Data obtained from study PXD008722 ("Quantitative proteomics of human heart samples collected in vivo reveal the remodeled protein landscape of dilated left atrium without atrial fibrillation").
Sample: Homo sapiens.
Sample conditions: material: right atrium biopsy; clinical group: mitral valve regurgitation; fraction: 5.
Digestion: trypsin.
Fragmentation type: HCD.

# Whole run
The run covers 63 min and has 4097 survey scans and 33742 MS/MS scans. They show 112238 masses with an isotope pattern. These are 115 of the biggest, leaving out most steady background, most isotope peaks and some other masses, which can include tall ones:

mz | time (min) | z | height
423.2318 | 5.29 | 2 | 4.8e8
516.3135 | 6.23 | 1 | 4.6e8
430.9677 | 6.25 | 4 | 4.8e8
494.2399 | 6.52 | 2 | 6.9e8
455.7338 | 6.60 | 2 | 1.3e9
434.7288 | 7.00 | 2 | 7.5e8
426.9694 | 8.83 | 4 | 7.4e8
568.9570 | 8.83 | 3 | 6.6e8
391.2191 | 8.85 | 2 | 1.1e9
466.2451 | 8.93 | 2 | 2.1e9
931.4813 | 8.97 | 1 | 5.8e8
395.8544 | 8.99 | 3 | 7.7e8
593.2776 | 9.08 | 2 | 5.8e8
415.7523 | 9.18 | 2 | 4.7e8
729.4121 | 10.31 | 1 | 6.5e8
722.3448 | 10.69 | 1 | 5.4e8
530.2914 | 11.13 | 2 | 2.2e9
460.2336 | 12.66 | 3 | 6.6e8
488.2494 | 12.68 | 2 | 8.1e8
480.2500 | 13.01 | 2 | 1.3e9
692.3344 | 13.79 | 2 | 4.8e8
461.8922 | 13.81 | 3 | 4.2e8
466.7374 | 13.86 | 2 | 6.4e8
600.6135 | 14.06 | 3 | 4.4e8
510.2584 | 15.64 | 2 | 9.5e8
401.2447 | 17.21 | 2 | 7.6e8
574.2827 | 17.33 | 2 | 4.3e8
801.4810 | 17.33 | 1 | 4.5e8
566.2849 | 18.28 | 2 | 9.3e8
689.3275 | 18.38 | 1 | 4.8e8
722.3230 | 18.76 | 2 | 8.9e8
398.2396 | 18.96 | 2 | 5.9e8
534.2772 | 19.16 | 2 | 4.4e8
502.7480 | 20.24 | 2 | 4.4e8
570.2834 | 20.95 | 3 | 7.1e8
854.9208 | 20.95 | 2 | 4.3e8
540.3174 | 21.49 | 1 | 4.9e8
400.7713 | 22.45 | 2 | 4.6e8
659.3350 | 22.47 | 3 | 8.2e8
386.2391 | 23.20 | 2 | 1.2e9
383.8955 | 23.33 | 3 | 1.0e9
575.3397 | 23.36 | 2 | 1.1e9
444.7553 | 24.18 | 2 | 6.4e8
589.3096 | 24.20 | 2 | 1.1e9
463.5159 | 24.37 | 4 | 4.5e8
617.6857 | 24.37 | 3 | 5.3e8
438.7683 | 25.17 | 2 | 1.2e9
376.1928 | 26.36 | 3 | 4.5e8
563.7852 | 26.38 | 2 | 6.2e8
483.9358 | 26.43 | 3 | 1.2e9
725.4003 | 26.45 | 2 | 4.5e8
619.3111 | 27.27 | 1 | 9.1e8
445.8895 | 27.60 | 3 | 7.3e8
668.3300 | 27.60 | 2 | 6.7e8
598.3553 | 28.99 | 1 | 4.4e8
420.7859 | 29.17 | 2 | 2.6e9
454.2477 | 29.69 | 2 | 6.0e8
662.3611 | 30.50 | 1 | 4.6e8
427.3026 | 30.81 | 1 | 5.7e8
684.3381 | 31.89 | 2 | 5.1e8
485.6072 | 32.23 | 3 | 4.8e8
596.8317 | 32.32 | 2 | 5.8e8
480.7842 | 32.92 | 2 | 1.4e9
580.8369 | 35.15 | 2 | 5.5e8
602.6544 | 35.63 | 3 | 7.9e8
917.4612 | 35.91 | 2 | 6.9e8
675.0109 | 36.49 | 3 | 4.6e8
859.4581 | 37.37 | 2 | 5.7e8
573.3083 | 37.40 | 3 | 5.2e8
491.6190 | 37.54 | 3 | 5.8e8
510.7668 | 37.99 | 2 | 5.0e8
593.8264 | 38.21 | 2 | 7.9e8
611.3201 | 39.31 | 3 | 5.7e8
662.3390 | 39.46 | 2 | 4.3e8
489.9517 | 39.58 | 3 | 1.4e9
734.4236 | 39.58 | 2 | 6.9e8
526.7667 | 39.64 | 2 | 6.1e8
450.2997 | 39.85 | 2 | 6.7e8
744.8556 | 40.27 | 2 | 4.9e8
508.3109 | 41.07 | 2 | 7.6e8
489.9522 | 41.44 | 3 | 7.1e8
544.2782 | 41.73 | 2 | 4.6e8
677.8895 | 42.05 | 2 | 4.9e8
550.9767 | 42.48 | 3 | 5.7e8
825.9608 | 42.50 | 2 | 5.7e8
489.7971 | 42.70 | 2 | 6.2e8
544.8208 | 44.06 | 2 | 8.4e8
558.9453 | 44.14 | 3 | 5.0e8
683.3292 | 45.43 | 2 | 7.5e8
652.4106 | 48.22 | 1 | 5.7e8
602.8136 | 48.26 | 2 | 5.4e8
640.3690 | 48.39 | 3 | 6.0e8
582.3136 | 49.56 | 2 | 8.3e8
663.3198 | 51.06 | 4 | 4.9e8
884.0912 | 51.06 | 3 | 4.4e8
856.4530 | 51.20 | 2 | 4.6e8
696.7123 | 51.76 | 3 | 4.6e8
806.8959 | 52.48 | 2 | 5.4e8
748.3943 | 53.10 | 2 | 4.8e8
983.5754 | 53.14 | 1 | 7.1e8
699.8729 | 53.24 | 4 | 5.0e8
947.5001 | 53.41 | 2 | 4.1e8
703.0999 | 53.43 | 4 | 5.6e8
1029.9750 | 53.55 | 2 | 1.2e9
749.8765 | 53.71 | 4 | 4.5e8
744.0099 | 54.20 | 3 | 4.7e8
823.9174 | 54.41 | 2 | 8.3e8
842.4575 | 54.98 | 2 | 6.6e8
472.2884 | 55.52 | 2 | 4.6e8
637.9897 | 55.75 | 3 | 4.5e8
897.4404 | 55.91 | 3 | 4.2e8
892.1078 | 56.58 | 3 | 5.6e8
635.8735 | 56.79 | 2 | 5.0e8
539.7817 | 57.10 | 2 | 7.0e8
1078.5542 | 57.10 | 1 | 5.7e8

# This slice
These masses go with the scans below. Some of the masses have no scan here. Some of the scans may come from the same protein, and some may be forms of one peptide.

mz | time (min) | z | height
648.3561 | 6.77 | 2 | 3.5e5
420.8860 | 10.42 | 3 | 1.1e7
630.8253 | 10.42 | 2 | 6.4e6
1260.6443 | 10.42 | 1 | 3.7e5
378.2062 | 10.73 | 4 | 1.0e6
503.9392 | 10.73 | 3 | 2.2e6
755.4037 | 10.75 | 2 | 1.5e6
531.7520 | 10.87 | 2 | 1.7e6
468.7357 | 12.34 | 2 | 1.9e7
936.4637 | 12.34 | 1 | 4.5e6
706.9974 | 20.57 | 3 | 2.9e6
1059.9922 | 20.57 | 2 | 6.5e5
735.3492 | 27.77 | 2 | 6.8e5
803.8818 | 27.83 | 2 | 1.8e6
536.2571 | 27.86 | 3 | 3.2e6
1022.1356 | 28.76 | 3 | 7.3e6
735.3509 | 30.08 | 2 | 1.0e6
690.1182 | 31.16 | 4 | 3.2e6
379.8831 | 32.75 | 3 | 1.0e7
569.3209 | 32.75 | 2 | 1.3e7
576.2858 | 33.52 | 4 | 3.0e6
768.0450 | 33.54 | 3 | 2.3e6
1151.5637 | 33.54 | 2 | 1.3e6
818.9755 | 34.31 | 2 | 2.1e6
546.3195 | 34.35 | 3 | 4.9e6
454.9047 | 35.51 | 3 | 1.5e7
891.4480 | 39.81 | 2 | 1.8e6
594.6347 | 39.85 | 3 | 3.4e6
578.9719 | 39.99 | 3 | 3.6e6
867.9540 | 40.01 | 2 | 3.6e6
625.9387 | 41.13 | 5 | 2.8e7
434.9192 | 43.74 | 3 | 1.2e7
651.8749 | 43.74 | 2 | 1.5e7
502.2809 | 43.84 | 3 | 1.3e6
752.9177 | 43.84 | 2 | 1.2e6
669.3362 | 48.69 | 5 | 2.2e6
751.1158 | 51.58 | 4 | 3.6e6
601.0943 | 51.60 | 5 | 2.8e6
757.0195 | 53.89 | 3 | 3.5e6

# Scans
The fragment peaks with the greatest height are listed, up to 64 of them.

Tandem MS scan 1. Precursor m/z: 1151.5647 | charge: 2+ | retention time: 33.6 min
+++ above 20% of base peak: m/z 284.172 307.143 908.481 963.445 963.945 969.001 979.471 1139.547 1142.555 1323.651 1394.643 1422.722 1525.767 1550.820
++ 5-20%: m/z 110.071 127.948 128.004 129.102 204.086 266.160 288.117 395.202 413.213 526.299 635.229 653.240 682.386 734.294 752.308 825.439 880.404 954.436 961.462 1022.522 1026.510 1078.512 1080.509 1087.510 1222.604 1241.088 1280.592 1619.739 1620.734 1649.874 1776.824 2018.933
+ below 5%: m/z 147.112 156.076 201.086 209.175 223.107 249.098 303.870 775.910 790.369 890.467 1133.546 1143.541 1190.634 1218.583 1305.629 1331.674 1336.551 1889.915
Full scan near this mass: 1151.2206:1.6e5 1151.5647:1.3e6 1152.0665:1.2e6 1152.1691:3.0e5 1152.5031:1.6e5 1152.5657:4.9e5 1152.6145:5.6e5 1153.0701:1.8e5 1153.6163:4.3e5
Fragment annotation: y1 +K = 147.112; y2 +H = 284.172; y3 +E = 413.213; y4 +I = 526.299; y6 +GV = 682.386; y8 +PE = 908.481; y9 +N = 1022.522; y11 +AE = 1222.604; y12 +T = 1323.651; y13 +V = 1422.722; y14 +K = 1550.820; y14 2+ = 775.910; y15 +V = 1649.874; y15 2+ = 825.439; y18 2+ +TGE = 969.001; y19 2+ +D = 1026.510; b6 = 653.240; b7 +V = 752.308; b8 +K = 880.404; b9 +V = 979.471; b10 +T = 1080.509; b12 +AE = 1280.592; b13 +N = 1394.643; b15 +PE = 1620.734; b17 +GV = 1776.824; b18 +I = 1889.915; b19 +E = 2018.933; b20 2+ +H = 1078.512; y1-H2O = 129.102; y2-H2O = 266.160; y3-H2O = 395.202; y8-H2O = 890.467; y12-H2O = 1305.629; b6-H2O = 635.229; b7-H2O = 734.294; b9-H2O = 961.462; b11-H2O = 1133.546; a2 = 223.107; prec-H2O 2+ = 1142.555; internal AE = 201.086; internal TGE = 288.117; immonium H = 110.071
Top candidate: SYDTGEVKVTAENPEGVIEHK, probability 99%
From: Titin (TTN, Q8WZ42)

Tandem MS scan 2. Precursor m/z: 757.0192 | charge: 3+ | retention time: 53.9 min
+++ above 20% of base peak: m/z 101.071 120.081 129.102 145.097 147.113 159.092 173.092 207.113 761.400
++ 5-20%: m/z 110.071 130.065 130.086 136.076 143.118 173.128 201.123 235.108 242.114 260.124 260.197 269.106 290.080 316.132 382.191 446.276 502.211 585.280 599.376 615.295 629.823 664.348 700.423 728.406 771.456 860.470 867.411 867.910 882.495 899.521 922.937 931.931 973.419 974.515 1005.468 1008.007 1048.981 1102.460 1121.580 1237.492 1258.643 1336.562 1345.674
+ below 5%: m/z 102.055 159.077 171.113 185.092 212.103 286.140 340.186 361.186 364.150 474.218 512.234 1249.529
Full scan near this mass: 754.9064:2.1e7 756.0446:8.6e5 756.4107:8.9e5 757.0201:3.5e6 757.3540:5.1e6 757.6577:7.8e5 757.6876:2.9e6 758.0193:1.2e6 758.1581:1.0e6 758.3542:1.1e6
Fragment annotation: y1 +K = 147.113; y2 +L = 260.197; y3 +W = 446.276; y5 +SM = 664.348; y6 +P = 761.400; y7 +V = 860.470; y8 +N = 974.515; y9 +F = 1121.580; y10 +H = 1258.643; y10 2+ = 629.823; y11 +S = 1345.674; y14 2+ +C(+57.02)EV = 867.411; y15 2+ +E = 931.931; y16 2+ +F = 1005.468; y17 2+ +S = 1048.981; b2 +TA = 173.092; b3 +S = 260.124; y1-H2O = 129.102; y1-NH3 = 130.086; b3-H2O = 242.114; a2 = 145.097; internal AS = 159.077; internal PS = 185.092; internal SF-CO = 207.113; internal SF = 235.108; internal EC(+57.02) = 290.080; internal PSM = 316.132; internal FNV = 361.186; internal SFE = 364.150; internal PSMW = 502.211; internal PSMWL = 615.295; immonium E = 102.055; immonium H = 110.071; immonium F = 120.081; immonium W = 159.092; y14 2+ isotope = 867.910
Top candidate: TASFEC(+57.02)EVSHFNVPSMWLK, probability 99%
From: Titin (TTN, Q8WZ42)

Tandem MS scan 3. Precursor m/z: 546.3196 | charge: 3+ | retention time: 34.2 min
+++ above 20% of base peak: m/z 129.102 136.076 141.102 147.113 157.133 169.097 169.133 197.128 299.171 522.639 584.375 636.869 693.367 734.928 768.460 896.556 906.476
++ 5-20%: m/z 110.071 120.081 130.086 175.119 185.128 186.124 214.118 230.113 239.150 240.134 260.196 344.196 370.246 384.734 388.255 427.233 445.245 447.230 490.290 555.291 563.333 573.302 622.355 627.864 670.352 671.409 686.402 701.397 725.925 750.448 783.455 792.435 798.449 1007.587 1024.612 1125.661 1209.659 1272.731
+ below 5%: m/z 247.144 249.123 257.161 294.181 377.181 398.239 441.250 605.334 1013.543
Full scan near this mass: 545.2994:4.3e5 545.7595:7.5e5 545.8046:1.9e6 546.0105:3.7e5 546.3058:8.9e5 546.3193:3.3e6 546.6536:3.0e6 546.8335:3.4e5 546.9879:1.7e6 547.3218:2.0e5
Fragment annotation: y1 +K = 147.113; y2 +L = 260.196; y4 +GA = 388.255; y6 +PV = 584.375; y7 +S = 671.409; y8 +P = 768.460; y8 2+ = 384.734; y9 +K = 896.556; y10 +Q = 1024.612; y11 +T = 1125.661; y11 2+ = 563.333; y12 +F = 1272.731; y12 2+ = 636.869; y13 2+ +V = 686.402; y14 2+ +P = 734.928; y14 3+ = 490.290; y15 2+ +P = 783.455; y15 3+ = 522.639; b2 +AP = 169.097; y1-H2O = 129.102; y1-NH3 = 130.086; y4-H2O = 370.246; y8-H2O = 750.448; y10-NH3 = 1007.587; y12-H2O 2+ = 627.864; y14-H2O 2+ = 725.925; a2 = 141.102; internal AL-CO = 157.133; internal PV-CO = 169.133; internal AL = 185.128; internal PV = 197.128; internal TQ = 230.113; internal VF = 247.144; internal FT = 249.123; internal QK = 257.161; internal PPV = 294.181; internal PVF = 344.196; internal FTQ = 377.181; internal PPVF = 441.250; internal PVFT = 445.245; internal PVFTQ = 573.302; internal PPVFTQ = 670.352; internal PVFTQK = 701.397; immonium F = 120.081
Top candidate: APPVFTQKPSPVGALK, probability 99%
From: Titin (TTN, Q8WZ42)

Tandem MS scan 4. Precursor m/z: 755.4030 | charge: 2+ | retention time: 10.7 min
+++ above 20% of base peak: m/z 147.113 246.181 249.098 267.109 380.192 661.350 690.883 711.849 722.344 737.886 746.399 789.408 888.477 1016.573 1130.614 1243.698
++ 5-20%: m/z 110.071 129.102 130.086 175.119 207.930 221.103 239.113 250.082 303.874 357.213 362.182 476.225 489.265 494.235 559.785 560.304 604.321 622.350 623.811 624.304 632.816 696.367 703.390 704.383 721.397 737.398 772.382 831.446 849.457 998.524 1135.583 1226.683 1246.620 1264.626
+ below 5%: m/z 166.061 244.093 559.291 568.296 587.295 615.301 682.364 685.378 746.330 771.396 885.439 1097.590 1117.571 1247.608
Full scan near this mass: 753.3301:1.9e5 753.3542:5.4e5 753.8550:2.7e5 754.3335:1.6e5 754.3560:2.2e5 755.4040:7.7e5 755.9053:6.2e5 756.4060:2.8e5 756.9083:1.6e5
Fragment annotation: y1 +K = 147.113; y2 +V = 246.181; y4 +NE = 489.265; y5 +A = 560.304; y6 +T = 661.350; y7 +Q = 789.408; y8 +V = 888.477; y9 +K = 1016.573; y10 +N = 1130.614; y11 +L = 1243.698; y11 2+ = 622.350; y12 2+ +H = 690.883; b2 +EH = 267.109; b3 +L = 380.192; b4 +N = 494.235; b6 +KV = 721.397; b7 +Q = 849.457; b10 +TAN = 1135.583; b10 2+ = 568.296; b11 +E = 1264.626; b11 2+ = 632.816; y1-H2O = 129.102; y1-NH3 = 130.086; y3-H2O = 357.213; y7-H2O = 771.396; y7-NH3 = 772.382; y11-NH3 = 1226.683; b2-H2O = 249.098; b3-H2O = 362.182; b4-H2O = 476.225; b5-H2O = 604.321; b6-H2O = 703.390; b7-H2O = 831.446; b10-H2O = 1117.571; b10-H2O 2+ = 559.291; b10-NH3 2+ = 559.785; b11-H2O = 1246.620; b11-NH3 = 1247.608; b11-H2O 2+ = 623.811; b11-NH3 2+ = 624.304; a2 = 239.113; prec-H2O 2+ = 746.399; internal NE = 244.093; immonium H = 110.071
Top candidate: EHLNKVQTANEVK, probability 99%
From: Kinesin-1 heavy chain (KIF5B, P33176)

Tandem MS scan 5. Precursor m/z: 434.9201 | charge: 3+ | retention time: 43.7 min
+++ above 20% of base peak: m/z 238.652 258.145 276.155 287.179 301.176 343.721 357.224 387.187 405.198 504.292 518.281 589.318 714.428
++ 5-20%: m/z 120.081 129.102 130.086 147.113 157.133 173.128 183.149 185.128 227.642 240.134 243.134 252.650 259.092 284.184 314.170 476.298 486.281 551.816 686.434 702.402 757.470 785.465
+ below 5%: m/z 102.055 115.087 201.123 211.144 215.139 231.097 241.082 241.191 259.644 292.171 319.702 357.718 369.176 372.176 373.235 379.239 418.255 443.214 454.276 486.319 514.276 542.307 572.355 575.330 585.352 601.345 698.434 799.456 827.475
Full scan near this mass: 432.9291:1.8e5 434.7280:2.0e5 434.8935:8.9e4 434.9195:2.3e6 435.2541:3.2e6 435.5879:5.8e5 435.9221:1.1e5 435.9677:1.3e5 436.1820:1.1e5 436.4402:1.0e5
Fragment annotation: y1 +K = 147.113; y2 +E = 276.155; y3 +E = 405.198; y4 +L = 518.281; y4 2+ = 259.644; y5 +A = 589.318; y6 +L = 702.402; y7 +P = 799.456; y9 2+ +RF = 551.816; b2 +SL = 201.123; b3 +R = 357.224; b4 +F = 504.292; b4 2+ = 252.650; b5 +P = 601.345; b5 2+ = 301.176; b6 +L = 714.428; b6 2+ = 357.718; b7 +A = 785.465; y1-H2O = 129.102; y1-NH3 = 130.086; y2-H2O = 258.145; y3-H2O = 387.187; b4-H2O = 486.281; b5-H2O 2+ = 292.171; a2 = 173.128; a4 = 476.298; a6 = 686.434; a7 = 757.470; internal LA-CO = 157.133; internal PL-CO = 183.149; internal LA = 185.128; internal PL = 211.144; internal LE-CO = 215.139; internal EE-CO = 231.097; internal EE-H2O = 241.082; internal LE = 243.134; internal EE = 259.092; internal ALE = 314.170; internal LEE = 372.176; internal ALEE = 443.214; immonium E = 102.055; immonium F = 120.081
Top candidate: SLRFPLALEEK, probability 99%
From: Titin (TTN, Q8WZ42)

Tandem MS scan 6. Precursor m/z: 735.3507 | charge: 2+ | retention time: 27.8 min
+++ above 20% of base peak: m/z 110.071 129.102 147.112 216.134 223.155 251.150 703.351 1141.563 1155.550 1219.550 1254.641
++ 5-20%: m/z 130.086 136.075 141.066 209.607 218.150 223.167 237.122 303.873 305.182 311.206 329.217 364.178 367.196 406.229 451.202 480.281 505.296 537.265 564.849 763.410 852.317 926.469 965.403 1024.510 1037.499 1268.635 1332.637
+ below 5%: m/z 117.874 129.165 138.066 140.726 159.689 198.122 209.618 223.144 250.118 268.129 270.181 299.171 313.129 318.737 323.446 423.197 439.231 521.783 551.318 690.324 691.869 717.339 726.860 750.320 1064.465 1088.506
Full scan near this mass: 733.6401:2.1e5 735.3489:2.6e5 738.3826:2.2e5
Fragment annotation: y1 +K = 147.112; y2 +A = 218.150; y3 +S = 305.182; y4 +T = 406.229; y5 +V = 505.296; y9 = 1088.506; y10 +M = 1219.550; y11 +I = 1332.637; b2 +HI = 251.150; b6 = 852.317; b7 +L = 965.403; b8 +V = 1064.465; y1-H2O = 129.102; y1-NH3 = 130.086; y9-CH4SO = 1024.510; y10-CH4SO = 1155.550; y11-CH4SO = 1268.635; b3-H2O = 364.178; a2 = 223.155; prec-CH4SO 2+ = 703.351; immonium H = 110.071; immonium Y = 136.075
Top candidate: HIMC(+57.02)M(+15.99)YLVTSAK, probability 99%
From: Titin (TTN, Q8WZ42)

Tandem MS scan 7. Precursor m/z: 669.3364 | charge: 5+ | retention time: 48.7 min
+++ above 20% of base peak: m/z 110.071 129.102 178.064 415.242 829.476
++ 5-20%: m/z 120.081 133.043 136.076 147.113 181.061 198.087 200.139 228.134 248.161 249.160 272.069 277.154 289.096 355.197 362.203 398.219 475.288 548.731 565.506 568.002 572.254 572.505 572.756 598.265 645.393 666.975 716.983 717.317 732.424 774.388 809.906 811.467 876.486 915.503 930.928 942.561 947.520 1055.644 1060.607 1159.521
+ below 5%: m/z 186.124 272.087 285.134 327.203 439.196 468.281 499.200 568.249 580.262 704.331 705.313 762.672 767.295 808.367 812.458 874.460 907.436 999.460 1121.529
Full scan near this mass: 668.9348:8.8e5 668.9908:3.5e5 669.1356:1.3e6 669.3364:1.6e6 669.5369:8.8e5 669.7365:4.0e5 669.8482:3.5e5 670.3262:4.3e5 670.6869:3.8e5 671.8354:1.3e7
Fragment annotation: y1 +K = 147.113; y2 +T = 248.161; y3 +N = 362.203; y4 +I = 475.288; y6 +GI = 645.393; y7 +S = 732.424; y8 +P = 829.476; y8 2+ = 415.242; y9 +L = 942.561; y10 +L = 1055.644; b2 +C(+57.02)Q = 289.096; b10 2+ = 499.200; b11 2+ +V = 548.731; b12 2+ +V = 598.265; b14 2+ +VD = 705.313; b20 3+ = 716.983; b21 3+ +H = 762.672; y1-H2O = 129.102; y8-H2O = 811.467; y8-NH3 = 812.458; b2-NH3 = 272.069; a1 = 133.043; internal GK = 186.124; internal IN-CO = 200.139; internal IN = 228.134; internal FH = 285.134; internal LPSG = 355.197; internal FHL = 398.219; internal PSGII = 468.281; immonium H = 110.071; immonium F = 120.081; immonium Y = 136.076; b20 3+ isotope = 717.317
Top candidate: C(+57.02)QGGNNAGHTVVVDGKEYDFHLLPSGIINTK picked at isotope +2, probability 99%
From: Adenylosuccinate synthetase isozyme 1 (ADSS1, Q8N142)

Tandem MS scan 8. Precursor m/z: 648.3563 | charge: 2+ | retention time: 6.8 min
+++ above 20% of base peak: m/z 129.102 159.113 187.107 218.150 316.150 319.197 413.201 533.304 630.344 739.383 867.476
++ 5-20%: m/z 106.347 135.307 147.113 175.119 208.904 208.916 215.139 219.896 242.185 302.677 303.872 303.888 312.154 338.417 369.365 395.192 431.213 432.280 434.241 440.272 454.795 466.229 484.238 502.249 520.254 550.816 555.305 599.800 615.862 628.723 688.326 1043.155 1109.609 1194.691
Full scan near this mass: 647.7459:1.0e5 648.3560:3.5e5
Fragment annotation: y1 +R = 175.119; y3 +KH = 440.272; y6 +PSD = 739.383; y7 +K = 867.476; y7 2+ = 434.241; y9 +EI = 1109.609; b2 +SV = 187.107; b3 +E = 316.150; a2 = 159.113
Top candidate: SVEIKPSDKHR, probability 99%
From: Titin (TTN, Q8WZ42)

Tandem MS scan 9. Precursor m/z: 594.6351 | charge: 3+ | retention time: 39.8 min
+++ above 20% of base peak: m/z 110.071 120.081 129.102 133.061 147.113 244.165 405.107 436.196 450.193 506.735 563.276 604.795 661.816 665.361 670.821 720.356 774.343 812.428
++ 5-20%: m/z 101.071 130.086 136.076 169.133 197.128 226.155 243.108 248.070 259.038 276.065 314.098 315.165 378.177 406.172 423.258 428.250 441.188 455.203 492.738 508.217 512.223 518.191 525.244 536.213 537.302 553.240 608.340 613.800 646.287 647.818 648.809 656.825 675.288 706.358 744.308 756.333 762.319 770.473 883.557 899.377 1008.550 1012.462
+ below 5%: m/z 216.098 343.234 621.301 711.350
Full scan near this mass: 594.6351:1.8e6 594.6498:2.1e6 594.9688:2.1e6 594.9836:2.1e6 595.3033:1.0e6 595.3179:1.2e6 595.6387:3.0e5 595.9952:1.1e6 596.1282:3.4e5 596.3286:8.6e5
Fragment annotation: y1 +K = 147.113; y3 +YI = 423.258; y4 +N = 537.302; y5 +A = 608.340; y6 +G = 665.361; y7 +F = 812.428; y9 +PV = 1008.550; b2 +DC(+57.02) = 276.065; b3 +E = 405.107; b4 +I = 518.191; b5 +K = 646.287; b6 +Q = 774.343; y1-H2O = 129.102; y1-NH3 = 130.086; b6-H2O = 756.333; a2 = 248.070; internal GAN = 243.108; internal GANY = 406.172; immonium Q = 101.071; immonium F = 120.081; immonium Y = 136.076
Top candidate: DC(+57.02)EIKQPVFGANYIK, probability 99%
From: WW domain-binding protein 2 (WBP2, Q969T9)

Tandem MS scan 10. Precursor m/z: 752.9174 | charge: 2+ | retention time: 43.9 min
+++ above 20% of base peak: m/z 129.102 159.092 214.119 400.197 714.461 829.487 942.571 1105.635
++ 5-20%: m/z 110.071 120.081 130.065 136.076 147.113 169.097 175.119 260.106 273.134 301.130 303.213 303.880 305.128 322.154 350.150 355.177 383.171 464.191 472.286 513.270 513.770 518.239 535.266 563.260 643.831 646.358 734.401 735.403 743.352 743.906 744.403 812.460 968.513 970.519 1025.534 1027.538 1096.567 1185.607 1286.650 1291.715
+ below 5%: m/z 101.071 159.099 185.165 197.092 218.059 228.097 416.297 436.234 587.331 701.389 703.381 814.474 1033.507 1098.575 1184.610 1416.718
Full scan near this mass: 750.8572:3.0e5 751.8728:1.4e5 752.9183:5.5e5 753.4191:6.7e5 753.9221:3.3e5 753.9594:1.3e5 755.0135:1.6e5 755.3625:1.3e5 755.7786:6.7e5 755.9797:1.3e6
Fragment annotation: y1 +K = 147.113; y2 +R = 303.213; y3 +I = 416.297; y6 +GQL = 714.461; y7 +N(+0.98) = 829.487; y8 +L = 942.571; y9 +Y = 1105.635; y10 +W = 1291.715; y10 2+ = 646.358; y11 2+ +N = 703.381; b2 +VN = 214.119; b3 +W = 400.197; b4 +Y = 563.260; y1-H2O = 129.102; y7-NH3 = 812.460; b2-NH3 = 197.092; b3-NH3 = 383.171; b10-H2O = 1184.610; a4 = 535.266; prec-H2O 2+ = 743.906; prec-NH3 2+ = 744.403; internal NW-CO = 273.134; internal NW = 301.130; internal WY-CO = 322.154; internal WY = 350.150; internal NWY = 464.191; immonium Q = 101.071; immonium Y = 136.076; immonium W = 159.092
Top candidate: VNWYLN(+0.98)GQLIRK, probability 99%
From: Titin (TTN, Q8WZ42)

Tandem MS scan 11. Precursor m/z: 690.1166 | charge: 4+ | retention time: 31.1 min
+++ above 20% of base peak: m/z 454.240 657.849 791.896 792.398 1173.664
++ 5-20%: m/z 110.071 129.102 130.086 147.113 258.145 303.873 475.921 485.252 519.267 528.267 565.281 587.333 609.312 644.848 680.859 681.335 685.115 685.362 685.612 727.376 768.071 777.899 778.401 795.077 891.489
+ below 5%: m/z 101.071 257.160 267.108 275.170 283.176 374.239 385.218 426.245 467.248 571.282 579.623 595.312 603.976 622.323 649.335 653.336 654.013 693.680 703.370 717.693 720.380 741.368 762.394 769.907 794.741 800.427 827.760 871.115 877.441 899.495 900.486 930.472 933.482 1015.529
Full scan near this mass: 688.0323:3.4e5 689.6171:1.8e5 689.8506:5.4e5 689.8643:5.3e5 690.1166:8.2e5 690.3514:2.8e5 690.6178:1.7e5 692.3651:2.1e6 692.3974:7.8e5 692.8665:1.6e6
Fragment annotation: y1 +K = 147.113; y2 +Q = 275.170; y3 +V = 374.239; y6 +QFE = 778.401; y7 +L = 891.489; y10 +PGK = 1173.664; y10 2+ = 587.333; y12 2+ +HE = 720.380; y19 3+ = 768.071; b4 = 454.240; b8 = 933.482; b8 2+ = 467.248; b10 2+ +FH = 609.312; b12 2+ +VH = 727.376; b12 3+ = 485.252; b13 2+ +E = 791.896; b13 3+ = 528.267; b15 3+ +PG = 579.623; b16 3+ +K = 622.323; b20 3+ = 794.741; b21 3+ +V = 827.760; y1-H2O = 129.102; y1-NH3 = 130.086; y2-H2O = 257.160; y2-NH3 = 258.145; a4 = 426.245; prec-H2O 4+ = 685.115; prec-NH3 4+ = 685.362; internal HE = 267.108; internal PGK = 283.176; immonium Q = 101.071; immonium H = 110.071; prec-NH3 4+ isotope = 685.612; b13 2+ isotope = 792.398; b20 3+ isotope = 795.077
Top candidate: RAPEPRPEFHVHEPGKLQFEVQK picked at isotope +2, probability 99%
From: Titin (TTN, Q8WZ42)

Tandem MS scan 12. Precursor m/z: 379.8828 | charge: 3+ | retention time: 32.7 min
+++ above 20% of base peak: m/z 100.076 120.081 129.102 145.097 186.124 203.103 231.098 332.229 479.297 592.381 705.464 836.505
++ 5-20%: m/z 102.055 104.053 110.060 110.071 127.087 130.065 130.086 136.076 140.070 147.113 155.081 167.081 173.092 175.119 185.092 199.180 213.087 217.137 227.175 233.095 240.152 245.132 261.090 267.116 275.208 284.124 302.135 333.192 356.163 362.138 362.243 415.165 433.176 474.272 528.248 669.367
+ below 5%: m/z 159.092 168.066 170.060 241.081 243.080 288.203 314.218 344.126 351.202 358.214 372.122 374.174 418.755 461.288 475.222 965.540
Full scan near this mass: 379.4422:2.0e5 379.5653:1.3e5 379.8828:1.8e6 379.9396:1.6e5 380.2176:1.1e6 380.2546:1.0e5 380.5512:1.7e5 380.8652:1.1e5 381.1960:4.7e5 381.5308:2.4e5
Fragment annotation: y1 +K = 147.113; y2 +K = 275.208; y3 +G = 332.229; y4 +F = 479.297; y4 2+ = 240.152; y5 +I = 592.381; y6 +L = 705.464; y7 +M = 836.505; y7 2+ = 418.755; y8 +E = 965.540; b2 +AT = 173.092; b3 +E = 302.135; b4 +M = 433.176; y1-H2O = 129.102; y1-NH3 = 130.086; y3-H2O = 314.218; y4-H2O = 461.288; y8-H2O 2+ = 474.272; b2-H2O = 155.081; b3-H2O = 284.124; b4-H2O = 415.165; b5-H2O = 528.248; a2 = 145.097; internal GK = 186.124; internal LI-CO = 199.180; internal TE-CO = 203.103; internal TE-H2O = 213.087; internal ML-CO = 217.137; internal LI = 227.175; internal TE = 231.098; internal EM-CO = 233.095; internal EM-H2O = 243.080; internal ML = 245.132; internal EM = 261.090; internal FGK = 333.192; internal TEM-H2O = 344.126; internal EML-H2O = 356.163; internal MLI = 358.214; internal TEM = 362.138; internal EML = 374.174; internal TEML = 475.222; immonium E = 102.055; immonium M = 104.053; immonium F = 120.081
Top candidate: ATEMLIFGKK, probability 99%
From: Enoyl-CoA delta isomerase 2 (ECI2, O75521)

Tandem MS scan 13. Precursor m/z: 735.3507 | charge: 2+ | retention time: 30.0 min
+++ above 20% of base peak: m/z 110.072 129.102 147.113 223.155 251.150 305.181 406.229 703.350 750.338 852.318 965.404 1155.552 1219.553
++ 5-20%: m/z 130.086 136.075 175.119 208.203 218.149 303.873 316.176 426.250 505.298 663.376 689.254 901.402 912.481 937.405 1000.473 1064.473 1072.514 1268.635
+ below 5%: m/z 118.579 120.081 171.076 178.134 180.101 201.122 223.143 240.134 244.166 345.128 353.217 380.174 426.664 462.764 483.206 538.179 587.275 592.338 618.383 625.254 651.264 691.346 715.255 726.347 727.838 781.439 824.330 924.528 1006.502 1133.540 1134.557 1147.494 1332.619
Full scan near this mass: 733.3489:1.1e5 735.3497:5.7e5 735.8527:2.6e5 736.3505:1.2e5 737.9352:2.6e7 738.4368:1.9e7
The same precursor as scan 6, but 2 min later. A modification may sit on another residue here, which would move the fragments between the two sites. The peaks in common include that scan's b7, b8, y1, y2, y3, y4, y5 and y10.
Fragment annotation: y1 +K = 147.113; y2 +A = 218.149; y3 +S = 305.181; y4 +T = 406.229; y5 +V = 505.298; y6 +L = 618.383; y7 +Y = 781.439; y8 +M = 912.481; y9 +C(+57.02) = 1072.514; y10 +M(+15.99) = 1219.553; b2 +HI = 251.150; b5 +M(+15.99)C(+57.02)M = 689.254; b6 +Y = 852.318; b6 2+ = 426.664; b7 +L = 965.404; b7 2+ = 483.206; b8 +V = 1064.473; y1-H2O = 129.102; y1-NH3 = 130.086; y2-NH3 = 201.122; y10-CH4SO = 1155.552; y11-CH4SO = 1268.635; b3-H2O = 380.174; b5-CH4SO = 625.254; b7-CH4SO = 901.402; b8-CH4SO = 1000.473; a2 = 223.155; a7 = 937.405; prec-CH4SO 2+ = 703.350; prec-H2O 2+ = 726.347; immonium H = 110.072; immonium Y = 136.075
Top candidate: HIM(+15.99)C(+57.02)MYLVTSAK, probability 99%
From: Titin (TTN, Q8WZ42)

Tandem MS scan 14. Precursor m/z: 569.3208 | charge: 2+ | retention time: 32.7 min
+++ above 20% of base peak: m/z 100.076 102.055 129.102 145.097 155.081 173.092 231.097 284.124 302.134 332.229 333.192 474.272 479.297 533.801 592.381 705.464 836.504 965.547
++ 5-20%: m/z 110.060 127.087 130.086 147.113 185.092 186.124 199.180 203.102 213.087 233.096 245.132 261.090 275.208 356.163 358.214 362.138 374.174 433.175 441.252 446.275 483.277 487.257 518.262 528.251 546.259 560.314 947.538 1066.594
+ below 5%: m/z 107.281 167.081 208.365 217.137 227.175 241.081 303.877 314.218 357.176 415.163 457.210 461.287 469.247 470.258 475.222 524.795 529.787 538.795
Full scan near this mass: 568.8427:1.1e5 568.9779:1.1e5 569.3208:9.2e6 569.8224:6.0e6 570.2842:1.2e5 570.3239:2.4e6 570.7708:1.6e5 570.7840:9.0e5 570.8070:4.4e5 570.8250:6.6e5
Same neutral mass as scan 12, at another charge and at about the same time. Recurring here: scan 12's y1, y2, y3, y4, y5, y6, y7 and y8.
Fragment annotation: y1 +K = 147.113; y2 +K = 275.208; y3 +G = 332.229; y4 +F = 479.297; y5 +I = 592.381; y6 +L = 705.464; y7 +M = 836.504; y8 +E = 965.547; y8 2+ = 483.277; y9 +T = 1066.594; y9 2+ = 533.801; b2 +AT = 173.092; b3 +E = 302.134; b4 +M = 433.175; b5 +L = 546.259; y1-H2O = 129.102; y1-NH3 = 130.086; y3-H2O = 314.218; y4-H2O = 461.287; y8-H2O = 947.538; y8-H2O 2+ = 474.272; y9-H2O 2+ = 524.795; b2-H2O = 155.081; b3-H2O = 284.124; b4-H2O = 415.163; b5-H2O = 528.251; b9-H2O 2+ = 487.257; a2 = 145.097; a5 = 518.262; prec-H2O 2+ = 560.314; internal GK = 186.124; internal LI-CO = 199.180; internal TE-CO = 203.102; internal TE-H2O = 213.087; internal ML-CO = 217.137; internal LI = 227.175; internal TE = 231.097; internal EM-CO = 233.096; internal ML = 245.132; internal EM = 261.090; internal FGK = 333.192; internal EML-H2O = 356.163; internal MLI = 358.214; internal TEM = 362.138; internal EML = 374.174; internal IFGK = 446.275; internal TEML = 475.222; immonium E = 102.055
Top candidate: ATEMLIFGKK, probability 99%
From: Enoyl-CoA delta isomerase 2 (ECI2, O75521)

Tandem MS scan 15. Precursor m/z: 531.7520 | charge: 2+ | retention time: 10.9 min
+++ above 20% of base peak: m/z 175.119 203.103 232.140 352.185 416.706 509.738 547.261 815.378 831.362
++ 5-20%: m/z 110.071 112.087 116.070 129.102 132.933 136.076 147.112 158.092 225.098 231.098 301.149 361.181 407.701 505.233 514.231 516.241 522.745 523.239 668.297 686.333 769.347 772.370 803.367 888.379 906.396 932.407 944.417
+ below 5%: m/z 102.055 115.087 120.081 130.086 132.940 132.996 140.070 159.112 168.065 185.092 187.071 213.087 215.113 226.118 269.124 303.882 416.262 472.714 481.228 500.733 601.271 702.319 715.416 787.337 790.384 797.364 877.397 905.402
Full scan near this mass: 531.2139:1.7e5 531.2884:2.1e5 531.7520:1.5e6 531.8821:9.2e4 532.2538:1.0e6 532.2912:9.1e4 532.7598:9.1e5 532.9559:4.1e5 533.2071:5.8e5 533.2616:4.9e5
Fragment annotation: y1 +R = 175.119; y2 +G = 232.140; y3 +E = 361.181; y4 +W = 547.261; y5 2+ +R = 352.185; y6 2+ +E = 416.706; y7 2+ +E = 481.228; b2 +TE = 231.098; b4 +ER = 516.241; b5 +W = 702.319; b6 +E = 831.362; b7 +G = 888.379; y1-NH3 = 158.092; y2-NH3 = 215.113; y5-NH3 = 686.333; y6-NH3 = 815.378; y6-H2O 2+ = 407.701; y7-NH3 = 944.417; y7-NH3 2+ = 472.714; b2-H2O = 213.087; a2 = 203.103; a6 = 803.367; prec-H2O 2+ = 522.745; prec-NH3 2+ = 523.239; internal EG = 187.071; internal EERW = 601.271; immonium E = 102.055; immonium R-NH3 = 112.087
Top candidate: TEERWEGR, probability 99%
From: Titin (TTN, Q8WZ42)

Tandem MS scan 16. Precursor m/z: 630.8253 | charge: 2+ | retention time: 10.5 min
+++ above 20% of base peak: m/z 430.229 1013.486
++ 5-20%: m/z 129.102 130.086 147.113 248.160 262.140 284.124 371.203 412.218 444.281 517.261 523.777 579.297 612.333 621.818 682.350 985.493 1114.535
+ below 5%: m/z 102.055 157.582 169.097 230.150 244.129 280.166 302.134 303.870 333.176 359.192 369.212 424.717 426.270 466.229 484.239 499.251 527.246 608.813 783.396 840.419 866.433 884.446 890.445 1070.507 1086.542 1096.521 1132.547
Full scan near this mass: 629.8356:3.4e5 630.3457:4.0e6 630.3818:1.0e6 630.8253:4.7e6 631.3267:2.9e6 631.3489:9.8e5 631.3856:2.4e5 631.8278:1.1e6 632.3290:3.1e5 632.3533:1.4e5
Fragment annotation: y1 +K = 147.113; y2 +T = 248.160; y5 +TTE = 579.297; y8 +PVD = 890.445; y9 2+ +R = 523.777; b3 +VDR = 371.203; b6 +PVD = 682.350; b7 +T = 783.396; b8 +T = 884.446; b9 +E = 1013.486; b10 +T = 1114.535; y1-H2O = 129.102; y1-NH3 = 130.086; y2-H2O = 230.150; y3-H2O = 359.192; b8-H2O = 866.433; b10-H2O = 1096.521; a9 = 985.493; a10 = 1086.542; prec-H2O 2+ = 621.818; immonium E = 102.055
Top candidate: VDRPVDTTETK, probability 99%
From: Titin (TTN, Q8WZ42)

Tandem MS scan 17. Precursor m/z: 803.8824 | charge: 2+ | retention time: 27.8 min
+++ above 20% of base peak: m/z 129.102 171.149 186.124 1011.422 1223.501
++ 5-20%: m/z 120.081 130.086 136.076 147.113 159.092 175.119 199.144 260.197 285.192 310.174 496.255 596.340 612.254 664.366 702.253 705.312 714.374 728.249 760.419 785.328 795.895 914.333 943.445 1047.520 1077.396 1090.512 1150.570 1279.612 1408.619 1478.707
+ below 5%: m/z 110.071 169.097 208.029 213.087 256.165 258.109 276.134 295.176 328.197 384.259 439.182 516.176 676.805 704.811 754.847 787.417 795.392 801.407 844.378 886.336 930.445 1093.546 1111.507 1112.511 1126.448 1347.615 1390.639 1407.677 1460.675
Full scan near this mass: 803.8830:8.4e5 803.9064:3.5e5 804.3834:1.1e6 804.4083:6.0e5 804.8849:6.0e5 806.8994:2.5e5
Fragment annotation: y1 +K = 147.113; y2 +Y = 310.174; y3 +W = 496.255; y5 +C(+57.02)E = 785.328; y7 +PE = 1011.422; y8 +D = 1126.448; y9 +P = 1223.501; y9 2+ = 612.254; y11 +GK = 1408.619; y11 2+ = 704.811; b2 +VV = 199.144; b3 +G = 256.165; b4 +K = 384.259; b6 +PD = 596.340; b10 = 1111.507; y1-H2O = 129.102; y1-NH3 = 130.086; a2 = 171.149; internal GK = 186.124; internal PD = 213.087; internal VGK = 285.192; internal PDPE = 439.182; internal PEC(+57.02)E = 516.176; internal PEC(+57.02)EW = 702.253; immonium Y = 136.076; immonium W = 159.092; y11 2+ isotope = 705.312; b10 isotope = 1112.511
Top candidate: VVGKPDPEC(+57.02)EWYK, probability 99%
From: Titin (TTN, Q8WZ42)

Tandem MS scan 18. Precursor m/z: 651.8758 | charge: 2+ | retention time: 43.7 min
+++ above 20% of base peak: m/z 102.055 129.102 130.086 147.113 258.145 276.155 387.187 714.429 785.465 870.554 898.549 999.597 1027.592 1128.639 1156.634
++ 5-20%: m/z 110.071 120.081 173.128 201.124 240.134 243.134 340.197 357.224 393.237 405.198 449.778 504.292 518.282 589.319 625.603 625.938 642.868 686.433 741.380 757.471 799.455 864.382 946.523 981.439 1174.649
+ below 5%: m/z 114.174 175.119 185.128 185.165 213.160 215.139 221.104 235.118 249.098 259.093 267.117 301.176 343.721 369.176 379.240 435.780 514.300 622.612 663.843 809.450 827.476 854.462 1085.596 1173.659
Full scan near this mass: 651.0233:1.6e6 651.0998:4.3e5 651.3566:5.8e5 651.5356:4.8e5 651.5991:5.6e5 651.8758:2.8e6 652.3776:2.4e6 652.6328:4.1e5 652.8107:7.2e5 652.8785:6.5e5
Same neutral mass as scan 5, in a different charge state and at about the same time. Shared peaks include that scan's b6, b7, y1, y2, y3, y4, y5 and y7.
Fragment annotation: y1 +K = 147.113; y2 +E = 276.155; y3 +E = 405.198; y4 +L = 518.282; y5 +A = 589.319; y7 +PL = 799.455; y8 +F = 946.523; b2 +SL = 201.124; b3 +R = 357.224; b4 +F = 504.292; b5 2+ +P = 301.176; b6 +L = 714.429; b7 +A = 785.465; b7 2+ = 393.237; b8 +L = 898.549; b8 2+ = 449.778; b9 +E = 1027.592; b9 2+ = 514.300; b10 +E = 1156.634; y1-H2O = 129.102; y1-NH3 = 130.086; y2-H2O = 258.145; y3-H2O = 387.187; y9-NH3 = 1085.596; b3-NH3 = 340.197; a2 = 173.128; a6 = 686.433; a7 = 757.471; a8 = 870.554; a9 = 999.597; a10 = 1128.639; prec-H2O 2+ = 642.868; internal LA = 185.128; internal LE-CO = 215.139; internal LE = 243.134; internal EE = 259.093; immonium E = 102.055; immonium F = 120.081
Top candidate: SLRFPLALEEK, probability 99%
From: Titin (TTN, Q8WZ42)

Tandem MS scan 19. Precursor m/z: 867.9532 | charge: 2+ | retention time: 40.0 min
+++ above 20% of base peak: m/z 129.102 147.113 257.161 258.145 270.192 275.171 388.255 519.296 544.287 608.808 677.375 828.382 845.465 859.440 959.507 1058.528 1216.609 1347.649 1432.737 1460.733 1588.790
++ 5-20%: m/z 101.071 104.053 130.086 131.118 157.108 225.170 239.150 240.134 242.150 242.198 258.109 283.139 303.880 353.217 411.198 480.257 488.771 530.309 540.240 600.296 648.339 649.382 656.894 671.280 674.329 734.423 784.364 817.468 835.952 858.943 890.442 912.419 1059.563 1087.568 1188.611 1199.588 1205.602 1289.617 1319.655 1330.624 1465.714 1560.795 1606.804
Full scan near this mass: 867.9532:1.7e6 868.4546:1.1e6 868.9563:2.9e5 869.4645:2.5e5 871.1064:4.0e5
Fragment annotation: y1 +K = 147.113; y2 +Q = 275.171; y3 +L = 388.255; y4 +M = 519.296; y5 +E = 648.339; y7 +NQ = 890.442; y9 +PA = 1058.528; y10 +F = 1205.602; y12 +PY = 1465.714; b2 +RI = 270.192; b4 +PY = 530.309; b5 +F = 677.375; b7 +PA = 845.465; b8 +N = 959.507; b8 2+ = 480.257; b9 +Q = 1087.568; b9 2+ = 544.287; b10 +E = 1216.609; b10 2+ = 608.808; b11 +M = 1347.649; b11 2+ = 674.329; b12 +L = 1460.733; b13 +Q = 1588.790; y1-H2O = 129.102; y1-NH3 = 130.086; y2-H2O = 257.161; y2-NH3 = 258.145; y13-H2O = 1560.795; b10-NH3 = 1199.588; b10-NH3 2+ = 600.296; b11-NH3 = 1330.624; a2 = 242.198; a5 = 649.382; a7 = 817.468; a10 = 1188.611; a11 = 1319.655; a12 = 1432.737; prec-H2O 2+ = 858.943; prec-NH3 2+ = 859.440; internal LQ = 242.150; internal QE = 258.109; internal PAN = 283.139; internal PANQ = 411.198; internal PANQE = 540.240; internal PANQEM = 671.280; immonium Q = 101.071; immonium M = 104.053
Top candidate: RIPYFPANQEMLQK, probability 99%
From: Adenylosuccinate synthetase isozyme 1 (ADSS1, Q8N142)

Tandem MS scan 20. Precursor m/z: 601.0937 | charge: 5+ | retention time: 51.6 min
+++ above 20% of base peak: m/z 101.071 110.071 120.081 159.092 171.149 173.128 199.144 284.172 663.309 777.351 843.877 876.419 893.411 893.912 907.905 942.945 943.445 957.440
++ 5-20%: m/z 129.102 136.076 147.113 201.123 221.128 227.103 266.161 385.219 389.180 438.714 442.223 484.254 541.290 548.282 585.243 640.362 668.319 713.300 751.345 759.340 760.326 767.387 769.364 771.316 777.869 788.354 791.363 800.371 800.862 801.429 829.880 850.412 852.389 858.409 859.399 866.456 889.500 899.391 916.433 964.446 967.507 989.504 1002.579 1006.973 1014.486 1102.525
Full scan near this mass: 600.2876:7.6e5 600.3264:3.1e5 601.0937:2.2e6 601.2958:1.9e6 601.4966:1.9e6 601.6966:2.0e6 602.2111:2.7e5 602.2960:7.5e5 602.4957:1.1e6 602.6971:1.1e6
Fragment annotation: y1 +K = 147.113; y2 +H = 284.172; y3 +T = 385.219; y4 +Y = 548.282; y5 +D = 663.309; y6 +N = 777.351; y6 2+ = 389.180; y7 +V = 876.419; y7 2+ = 438.714; y8 +I = 989.504; y13 2+ = 777.869; b2 +VV = 199.144; b6 = 640.362; b8 +PE = 866.456; b9 +T = 967.507; b9 2+ = 484.254; b14 2+ = 850.412; b16 2+ +GQ = 942.945; b17 2+ +Q = 1006.973; y1-H2O = 129.102; y2-H2O = 266.161; y6-H2O = 759.340; y6-NH3 = 760.326; y7-H2O = 858.409; y7-NH3 = 859.399; a2 = 171.149; internal PE = 227.103; internal GRPM = 442.223; immonium Q = 101.071; immonium H = 110.071; immonium F = 120.081; immonium Y = 136.076; immonium W = 159.092; b16 2+ isotope = 943.445
Top candidate: VVGRPMPETFWFHDGQQIVNDYTHK, probability 99%
From: Titin (TTN, Q8WZ42)

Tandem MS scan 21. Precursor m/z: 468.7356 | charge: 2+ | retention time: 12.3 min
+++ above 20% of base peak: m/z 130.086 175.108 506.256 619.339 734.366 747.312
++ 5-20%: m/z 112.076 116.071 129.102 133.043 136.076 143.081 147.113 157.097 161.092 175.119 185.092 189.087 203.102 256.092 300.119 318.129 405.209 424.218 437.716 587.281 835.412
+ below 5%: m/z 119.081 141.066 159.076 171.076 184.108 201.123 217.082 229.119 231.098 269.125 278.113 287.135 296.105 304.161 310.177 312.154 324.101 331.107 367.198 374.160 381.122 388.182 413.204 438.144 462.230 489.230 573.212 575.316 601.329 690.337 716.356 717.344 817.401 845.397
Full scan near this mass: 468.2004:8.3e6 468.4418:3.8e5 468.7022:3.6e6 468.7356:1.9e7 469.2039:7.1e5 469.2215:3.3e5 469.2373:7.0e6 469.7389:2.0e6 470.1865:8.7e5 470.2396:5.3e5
Fragment annotation: y1 +R = 175.119; y2 +E = 304.161; y3 +T = 405.209; y4 +T = 506.256; y5 +L = 619.339; y5 2+ = 310.177; y6 +D = 734.366; y7 +T = 835.412; b2 +TT = 203.102; b3 +D = 318.129; y2-NH3 = 287.135; y3-NH3 = 388.182; y4-NH3 = 489.230; y5-H2O = 601.329; y6-H2O = 716.356; y6-NH3 = 717.344; y7-H2O = 817.401; b2-H2O = 185.092; b3-H2O = 300.119; b4-H2O = 413.204; a2 = 175.108; internal DL-CO = 201.123; internal TD = 217.082; internal DL = 229.119; internal TE = 231.098
Top candidate: TTDLTTER, probability 99%
From: Titin (TTN, Q8WZ42)
Probable second peptide in the scan: STC(+57.02)YGGYK, 2+, precursor 468.20. Ions: y1 = 147.113; b2 = 189.087; y3 = 367.198; y4 = 424.218; y5 = 587.281; y6 = 747.312

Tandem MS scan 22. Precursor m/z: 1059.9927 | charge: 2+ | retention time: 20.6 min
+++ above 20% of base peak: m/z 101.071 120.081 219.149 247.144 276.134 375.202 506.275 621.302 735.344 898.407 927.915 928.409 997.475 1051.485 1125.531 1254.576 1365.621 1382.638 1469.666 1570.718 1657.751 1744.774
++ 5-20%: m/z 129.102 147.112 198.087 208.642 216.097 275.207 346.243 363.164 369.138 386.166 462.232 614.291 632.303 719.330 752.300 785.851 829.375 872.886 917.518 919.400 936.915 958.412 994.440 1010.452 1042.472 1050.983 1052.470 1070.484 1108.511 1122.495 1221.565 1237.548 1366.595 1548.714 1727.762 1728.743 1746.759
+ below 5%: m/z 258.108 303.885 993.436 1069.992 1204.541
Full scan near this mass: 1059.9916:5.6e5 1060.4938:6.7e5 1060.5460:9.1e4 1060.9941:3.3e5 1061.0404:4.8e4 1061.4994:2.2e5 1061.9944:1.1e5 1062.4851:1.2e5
Fragment annotation: y1 +K = 147.112; y2 +K = 275.207; y3 +A = 346.243; y4 +C(+57.02) = 506.275; y5 +D = 621.302; y6 +N = 735.344; y7 +Y = 898.407; y8 +V = 997.475; y9 +Q = 1125.531; y10 +E = 1254.576; y11 +Q = 1382.638; y12 +S = 1469.666; y13 +T = 1570.718; y13 2+ = 785.851; y14 +S = 1657.751; y14 2+ = 829.375; y15 +S = 1744.774; y15 2+ = 872.886; y16 2+ +Q = 936.915; y17 2+ +F = 1010.452; b2 +VF = 247.144; b3 +Q = 375.202; b4 +S = 462.232; b9 = 994.440; b10 +Q = 1122.495; b11 +V = 1221.565; y1-H2O = 129.102; y9-NH3 = 1108.511; y10-NH3 = 1237.548; y11-NH3 = 1365.621; y15-NH3 = 1727.762; y16-H2O 2+ = 927.915; y16-NH3 2+ = 928.409; b6-H2O = 632.303; b7-H2O = 719.330; b11-NH3 = 1204.541; a2 = 219.149; prec-H2O 2+ = 1050.983; prec-NH3 2+ = 1051.485; internal QS-H2O = 198.087; internal QS = 216.097; internal QE = 258.108; internal FQ = 276.134; internal FQS = 363.164; internal QEQ = 386.166; immonium Q = 101.071; immonium F = 120.081
Top candidate: VFQSSTSQEQVYNDC(+57.02)AKK, probability 99%
From: Kinesin-1 heavy chain (KIF5B, P33176)

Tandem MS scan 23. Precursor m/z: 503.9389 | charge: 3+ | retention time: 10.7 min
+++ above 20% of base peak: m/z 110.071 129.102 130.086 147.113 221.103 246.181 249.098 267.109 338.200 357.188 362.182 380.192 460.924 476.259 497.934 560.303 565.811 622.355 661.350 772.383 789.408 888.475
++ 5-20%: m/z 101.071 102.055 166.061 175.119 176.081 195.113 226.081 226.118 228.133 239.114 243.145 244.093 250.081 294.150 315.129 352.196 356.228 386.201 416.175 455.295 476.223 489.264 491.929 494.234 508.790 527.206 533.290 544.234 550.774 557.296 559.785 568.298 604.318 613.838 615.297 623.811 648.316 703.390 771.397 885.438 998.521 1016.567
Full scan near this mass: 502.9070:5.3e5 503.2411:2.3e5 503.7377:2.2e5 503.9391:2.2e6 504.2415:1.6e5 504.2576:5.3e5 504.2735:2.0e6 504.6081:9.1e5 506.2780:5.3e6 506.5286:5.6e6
The same neutral mass as scan 4, in a different charge state and at about the same time. The peaks in common include scan 4's y2, y4, y5, y6, y7, y8, y9 and y11 2+.
Fragment annotation: y1 +K = 147.113; y2 +V = 246.181; y4 +NE = 489.264; y5 +A = 560.303; y6 +T = 661.350; y7 +Q = 789.408; y8 +V = 888.475; y9 +K = 1016.567; y9 2+ = 508.790; y10 2+ +N = 565.811; y11 2+ +L = 622.355; y12 3+ +H = 460.924; b2 +EH = 267.109; b3 +L = 380.192; b4 +N = 494.234; b10 2+ = 568.298; y1-H2O = 129.102; y1-NH3 = 130.086; y7-H2O = 771.397; y7-NH3 = 772.383; y7-H2O 2+ = 386.201; y10-NH3 2+ = 557.296; y11-NH3 2+ = 613.838; b2-H2O = 249.098; b3-H2O = 362.182; b4-H2O = 476.223; b5-H2O = 604.318; b6-H2O = 703.390; b10-NH3 2+ = 559.785; b11-H2O 2+ = 623.811; a1 = 102.055; a2 = 239.114; a3 = 352.196; prec-H2O 3+ = 497.934; internal NE-H2O = 226.081; internal LN = 228.133; internal NK = 243.145; internal NE = 244.093; internal ANE = 315.129; internal LNK = 356.228; internal TANE = 416.175; internal LNKV = 455.295; immonium Q = 101.071; immonium H = 110.071
Top candidate: EHLNKVQTANEVK, probability 99%
From: Kinesin-1 heavy chain (KIF5B, P33176)

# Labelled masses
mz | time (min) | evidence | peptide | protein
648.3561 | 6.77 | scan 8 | SVEIKPSDKHR | TTN
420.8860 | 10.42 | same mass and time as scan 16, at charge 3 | VDRPVDTTETK | TTN
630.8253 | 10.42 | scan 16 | VDRPVDTTETK | TTN
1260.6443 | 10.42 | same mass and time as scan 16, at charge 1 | VDRPVDTTETK | TTN
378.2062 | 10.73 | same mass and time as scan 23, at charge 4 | EHLNKVQTANEVK | KIF5B
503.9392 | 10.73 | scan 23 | EHLNKVQTANEVK | KIF5B
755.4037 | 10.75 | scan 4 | EHLNKVQTANEVK | KIF5B
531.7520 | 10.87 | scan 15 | TEERWEGR | TTN
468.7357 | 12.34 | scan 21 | TTDLTTER | TTN
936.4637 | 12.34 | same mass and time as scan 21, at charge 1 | TTDLTTER | TTN
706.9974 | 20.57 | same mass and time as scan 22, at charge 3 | VFQSSTSQEQVYNDC(+57.02)AKK | KIF5B
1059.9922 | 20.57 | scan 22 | VFQSSTSQEQVYNDC(+57.02)AKK | KIF5B
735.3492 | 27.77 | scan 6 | HIMC(+57.02)M(+15.99)YLVTSAK | TTN
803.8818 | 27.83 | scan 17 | VVGKPDPEC(+57.02)EWYK | TTN
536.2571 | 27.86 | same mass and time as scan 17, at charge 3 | VVGKPDPEC(+57.02)EWYK | TTN
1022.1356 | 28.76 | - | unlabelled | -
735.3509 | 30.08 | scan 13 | HIM(+15.99)C(+57.02)MYLVTSAK | TTN
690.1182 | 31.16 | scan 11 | RAPEPRPEFHVHEPGKLQFEVQK picked at isotope +2 | TTN
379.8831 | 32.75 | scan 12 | ATEMLIFGKK | ECI2
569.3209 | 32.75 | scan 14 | ATEMLIFGKK | ECI2
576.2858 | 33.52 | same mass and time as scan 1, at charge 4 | SYDTGEVKVTAENPEGVIEHK | TTN
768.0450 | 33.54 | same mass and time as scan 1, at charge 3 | SYDTGEVKVTAENPEGVIEHK | TTN
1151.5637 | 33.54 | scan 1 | SYDTGEVKVTAENPEGVIEHK | TTN
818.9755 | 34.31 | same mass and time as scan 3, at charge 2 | APPVFTQKPSPVGALK | TTN
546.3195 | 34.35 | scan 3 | APPVFTQKPSPVGALK | TTN
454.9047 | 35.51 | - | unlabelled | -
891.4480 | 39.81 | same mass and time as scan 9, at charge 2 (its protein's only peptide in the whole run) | DC(+57.02)EIKQPVFGANYIK | WBP2 (rests on one peptide)
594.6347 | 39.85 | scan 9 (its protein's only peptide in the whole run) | DC(+57.02)EIKQPVFGANYIK | WBP2 (rests on one peptide)
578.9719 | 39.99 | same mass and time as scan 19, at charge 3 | RIPYFPANQEMLQK | ADSS1
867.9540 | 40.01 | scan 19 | RIPYFPANQEMLQK | ADSS1
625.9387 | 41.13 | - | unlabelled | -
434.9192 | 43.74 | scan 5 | SLRFPLALEEK | TTN
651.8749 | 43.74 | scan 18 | SLRFPLALEEK | TTN
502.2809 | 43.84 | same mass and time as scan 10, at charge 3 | VNWYLN(+0.98)GQLIRK | TTN
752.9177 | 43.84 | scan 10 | VNWYLN(+0.98)GQLIRK | TTN
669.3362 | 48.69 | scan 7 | C(+57.02)QGGNNAGHTVVVDGKEYDFHLLPSGIINTK picked at isotope +2 | ADSS1
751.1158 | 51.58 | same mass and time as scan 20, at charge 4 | VVGRPMPETFWFHDGQQIVNDYTHK | TTN
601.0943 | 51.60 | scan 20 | VVGRPMPETFWFHDGQQIVNDYTHK | TTN
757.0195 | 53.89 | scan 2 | TASFEC(+57.02)EVSHFNVPSMWLK | TTN

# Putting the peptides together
- Scans 1, 2, 3, 5, 6, 8, 10, 11, 13, 15, 16, 17, 18, 20 and 21: 13 peptides of Titin (TTN, Q8WZ42). These scans cover residues 372-379, 794-801, 1480-1504, 1872-1883, 1904-1924, 1941-1974, 2101-2113, 2831-2841, 2898-2916, 4010-4020, 4121-4132 and 7383-7398 of its 34350 residues.
- Scans 4, 22 and 23: 2 peptides of Kinesin-1 heavy chain (KIF5B, P33176). These scans cover residues 51-68 and 686-698 of its 963 residues.
- Scans 7 and 19: 2 peptides of Adenylosuccinate synthetase isozyme 1 (ADSS1, Q8N142). These scans cover residues 63-93 and 385-398 of its 457 residues.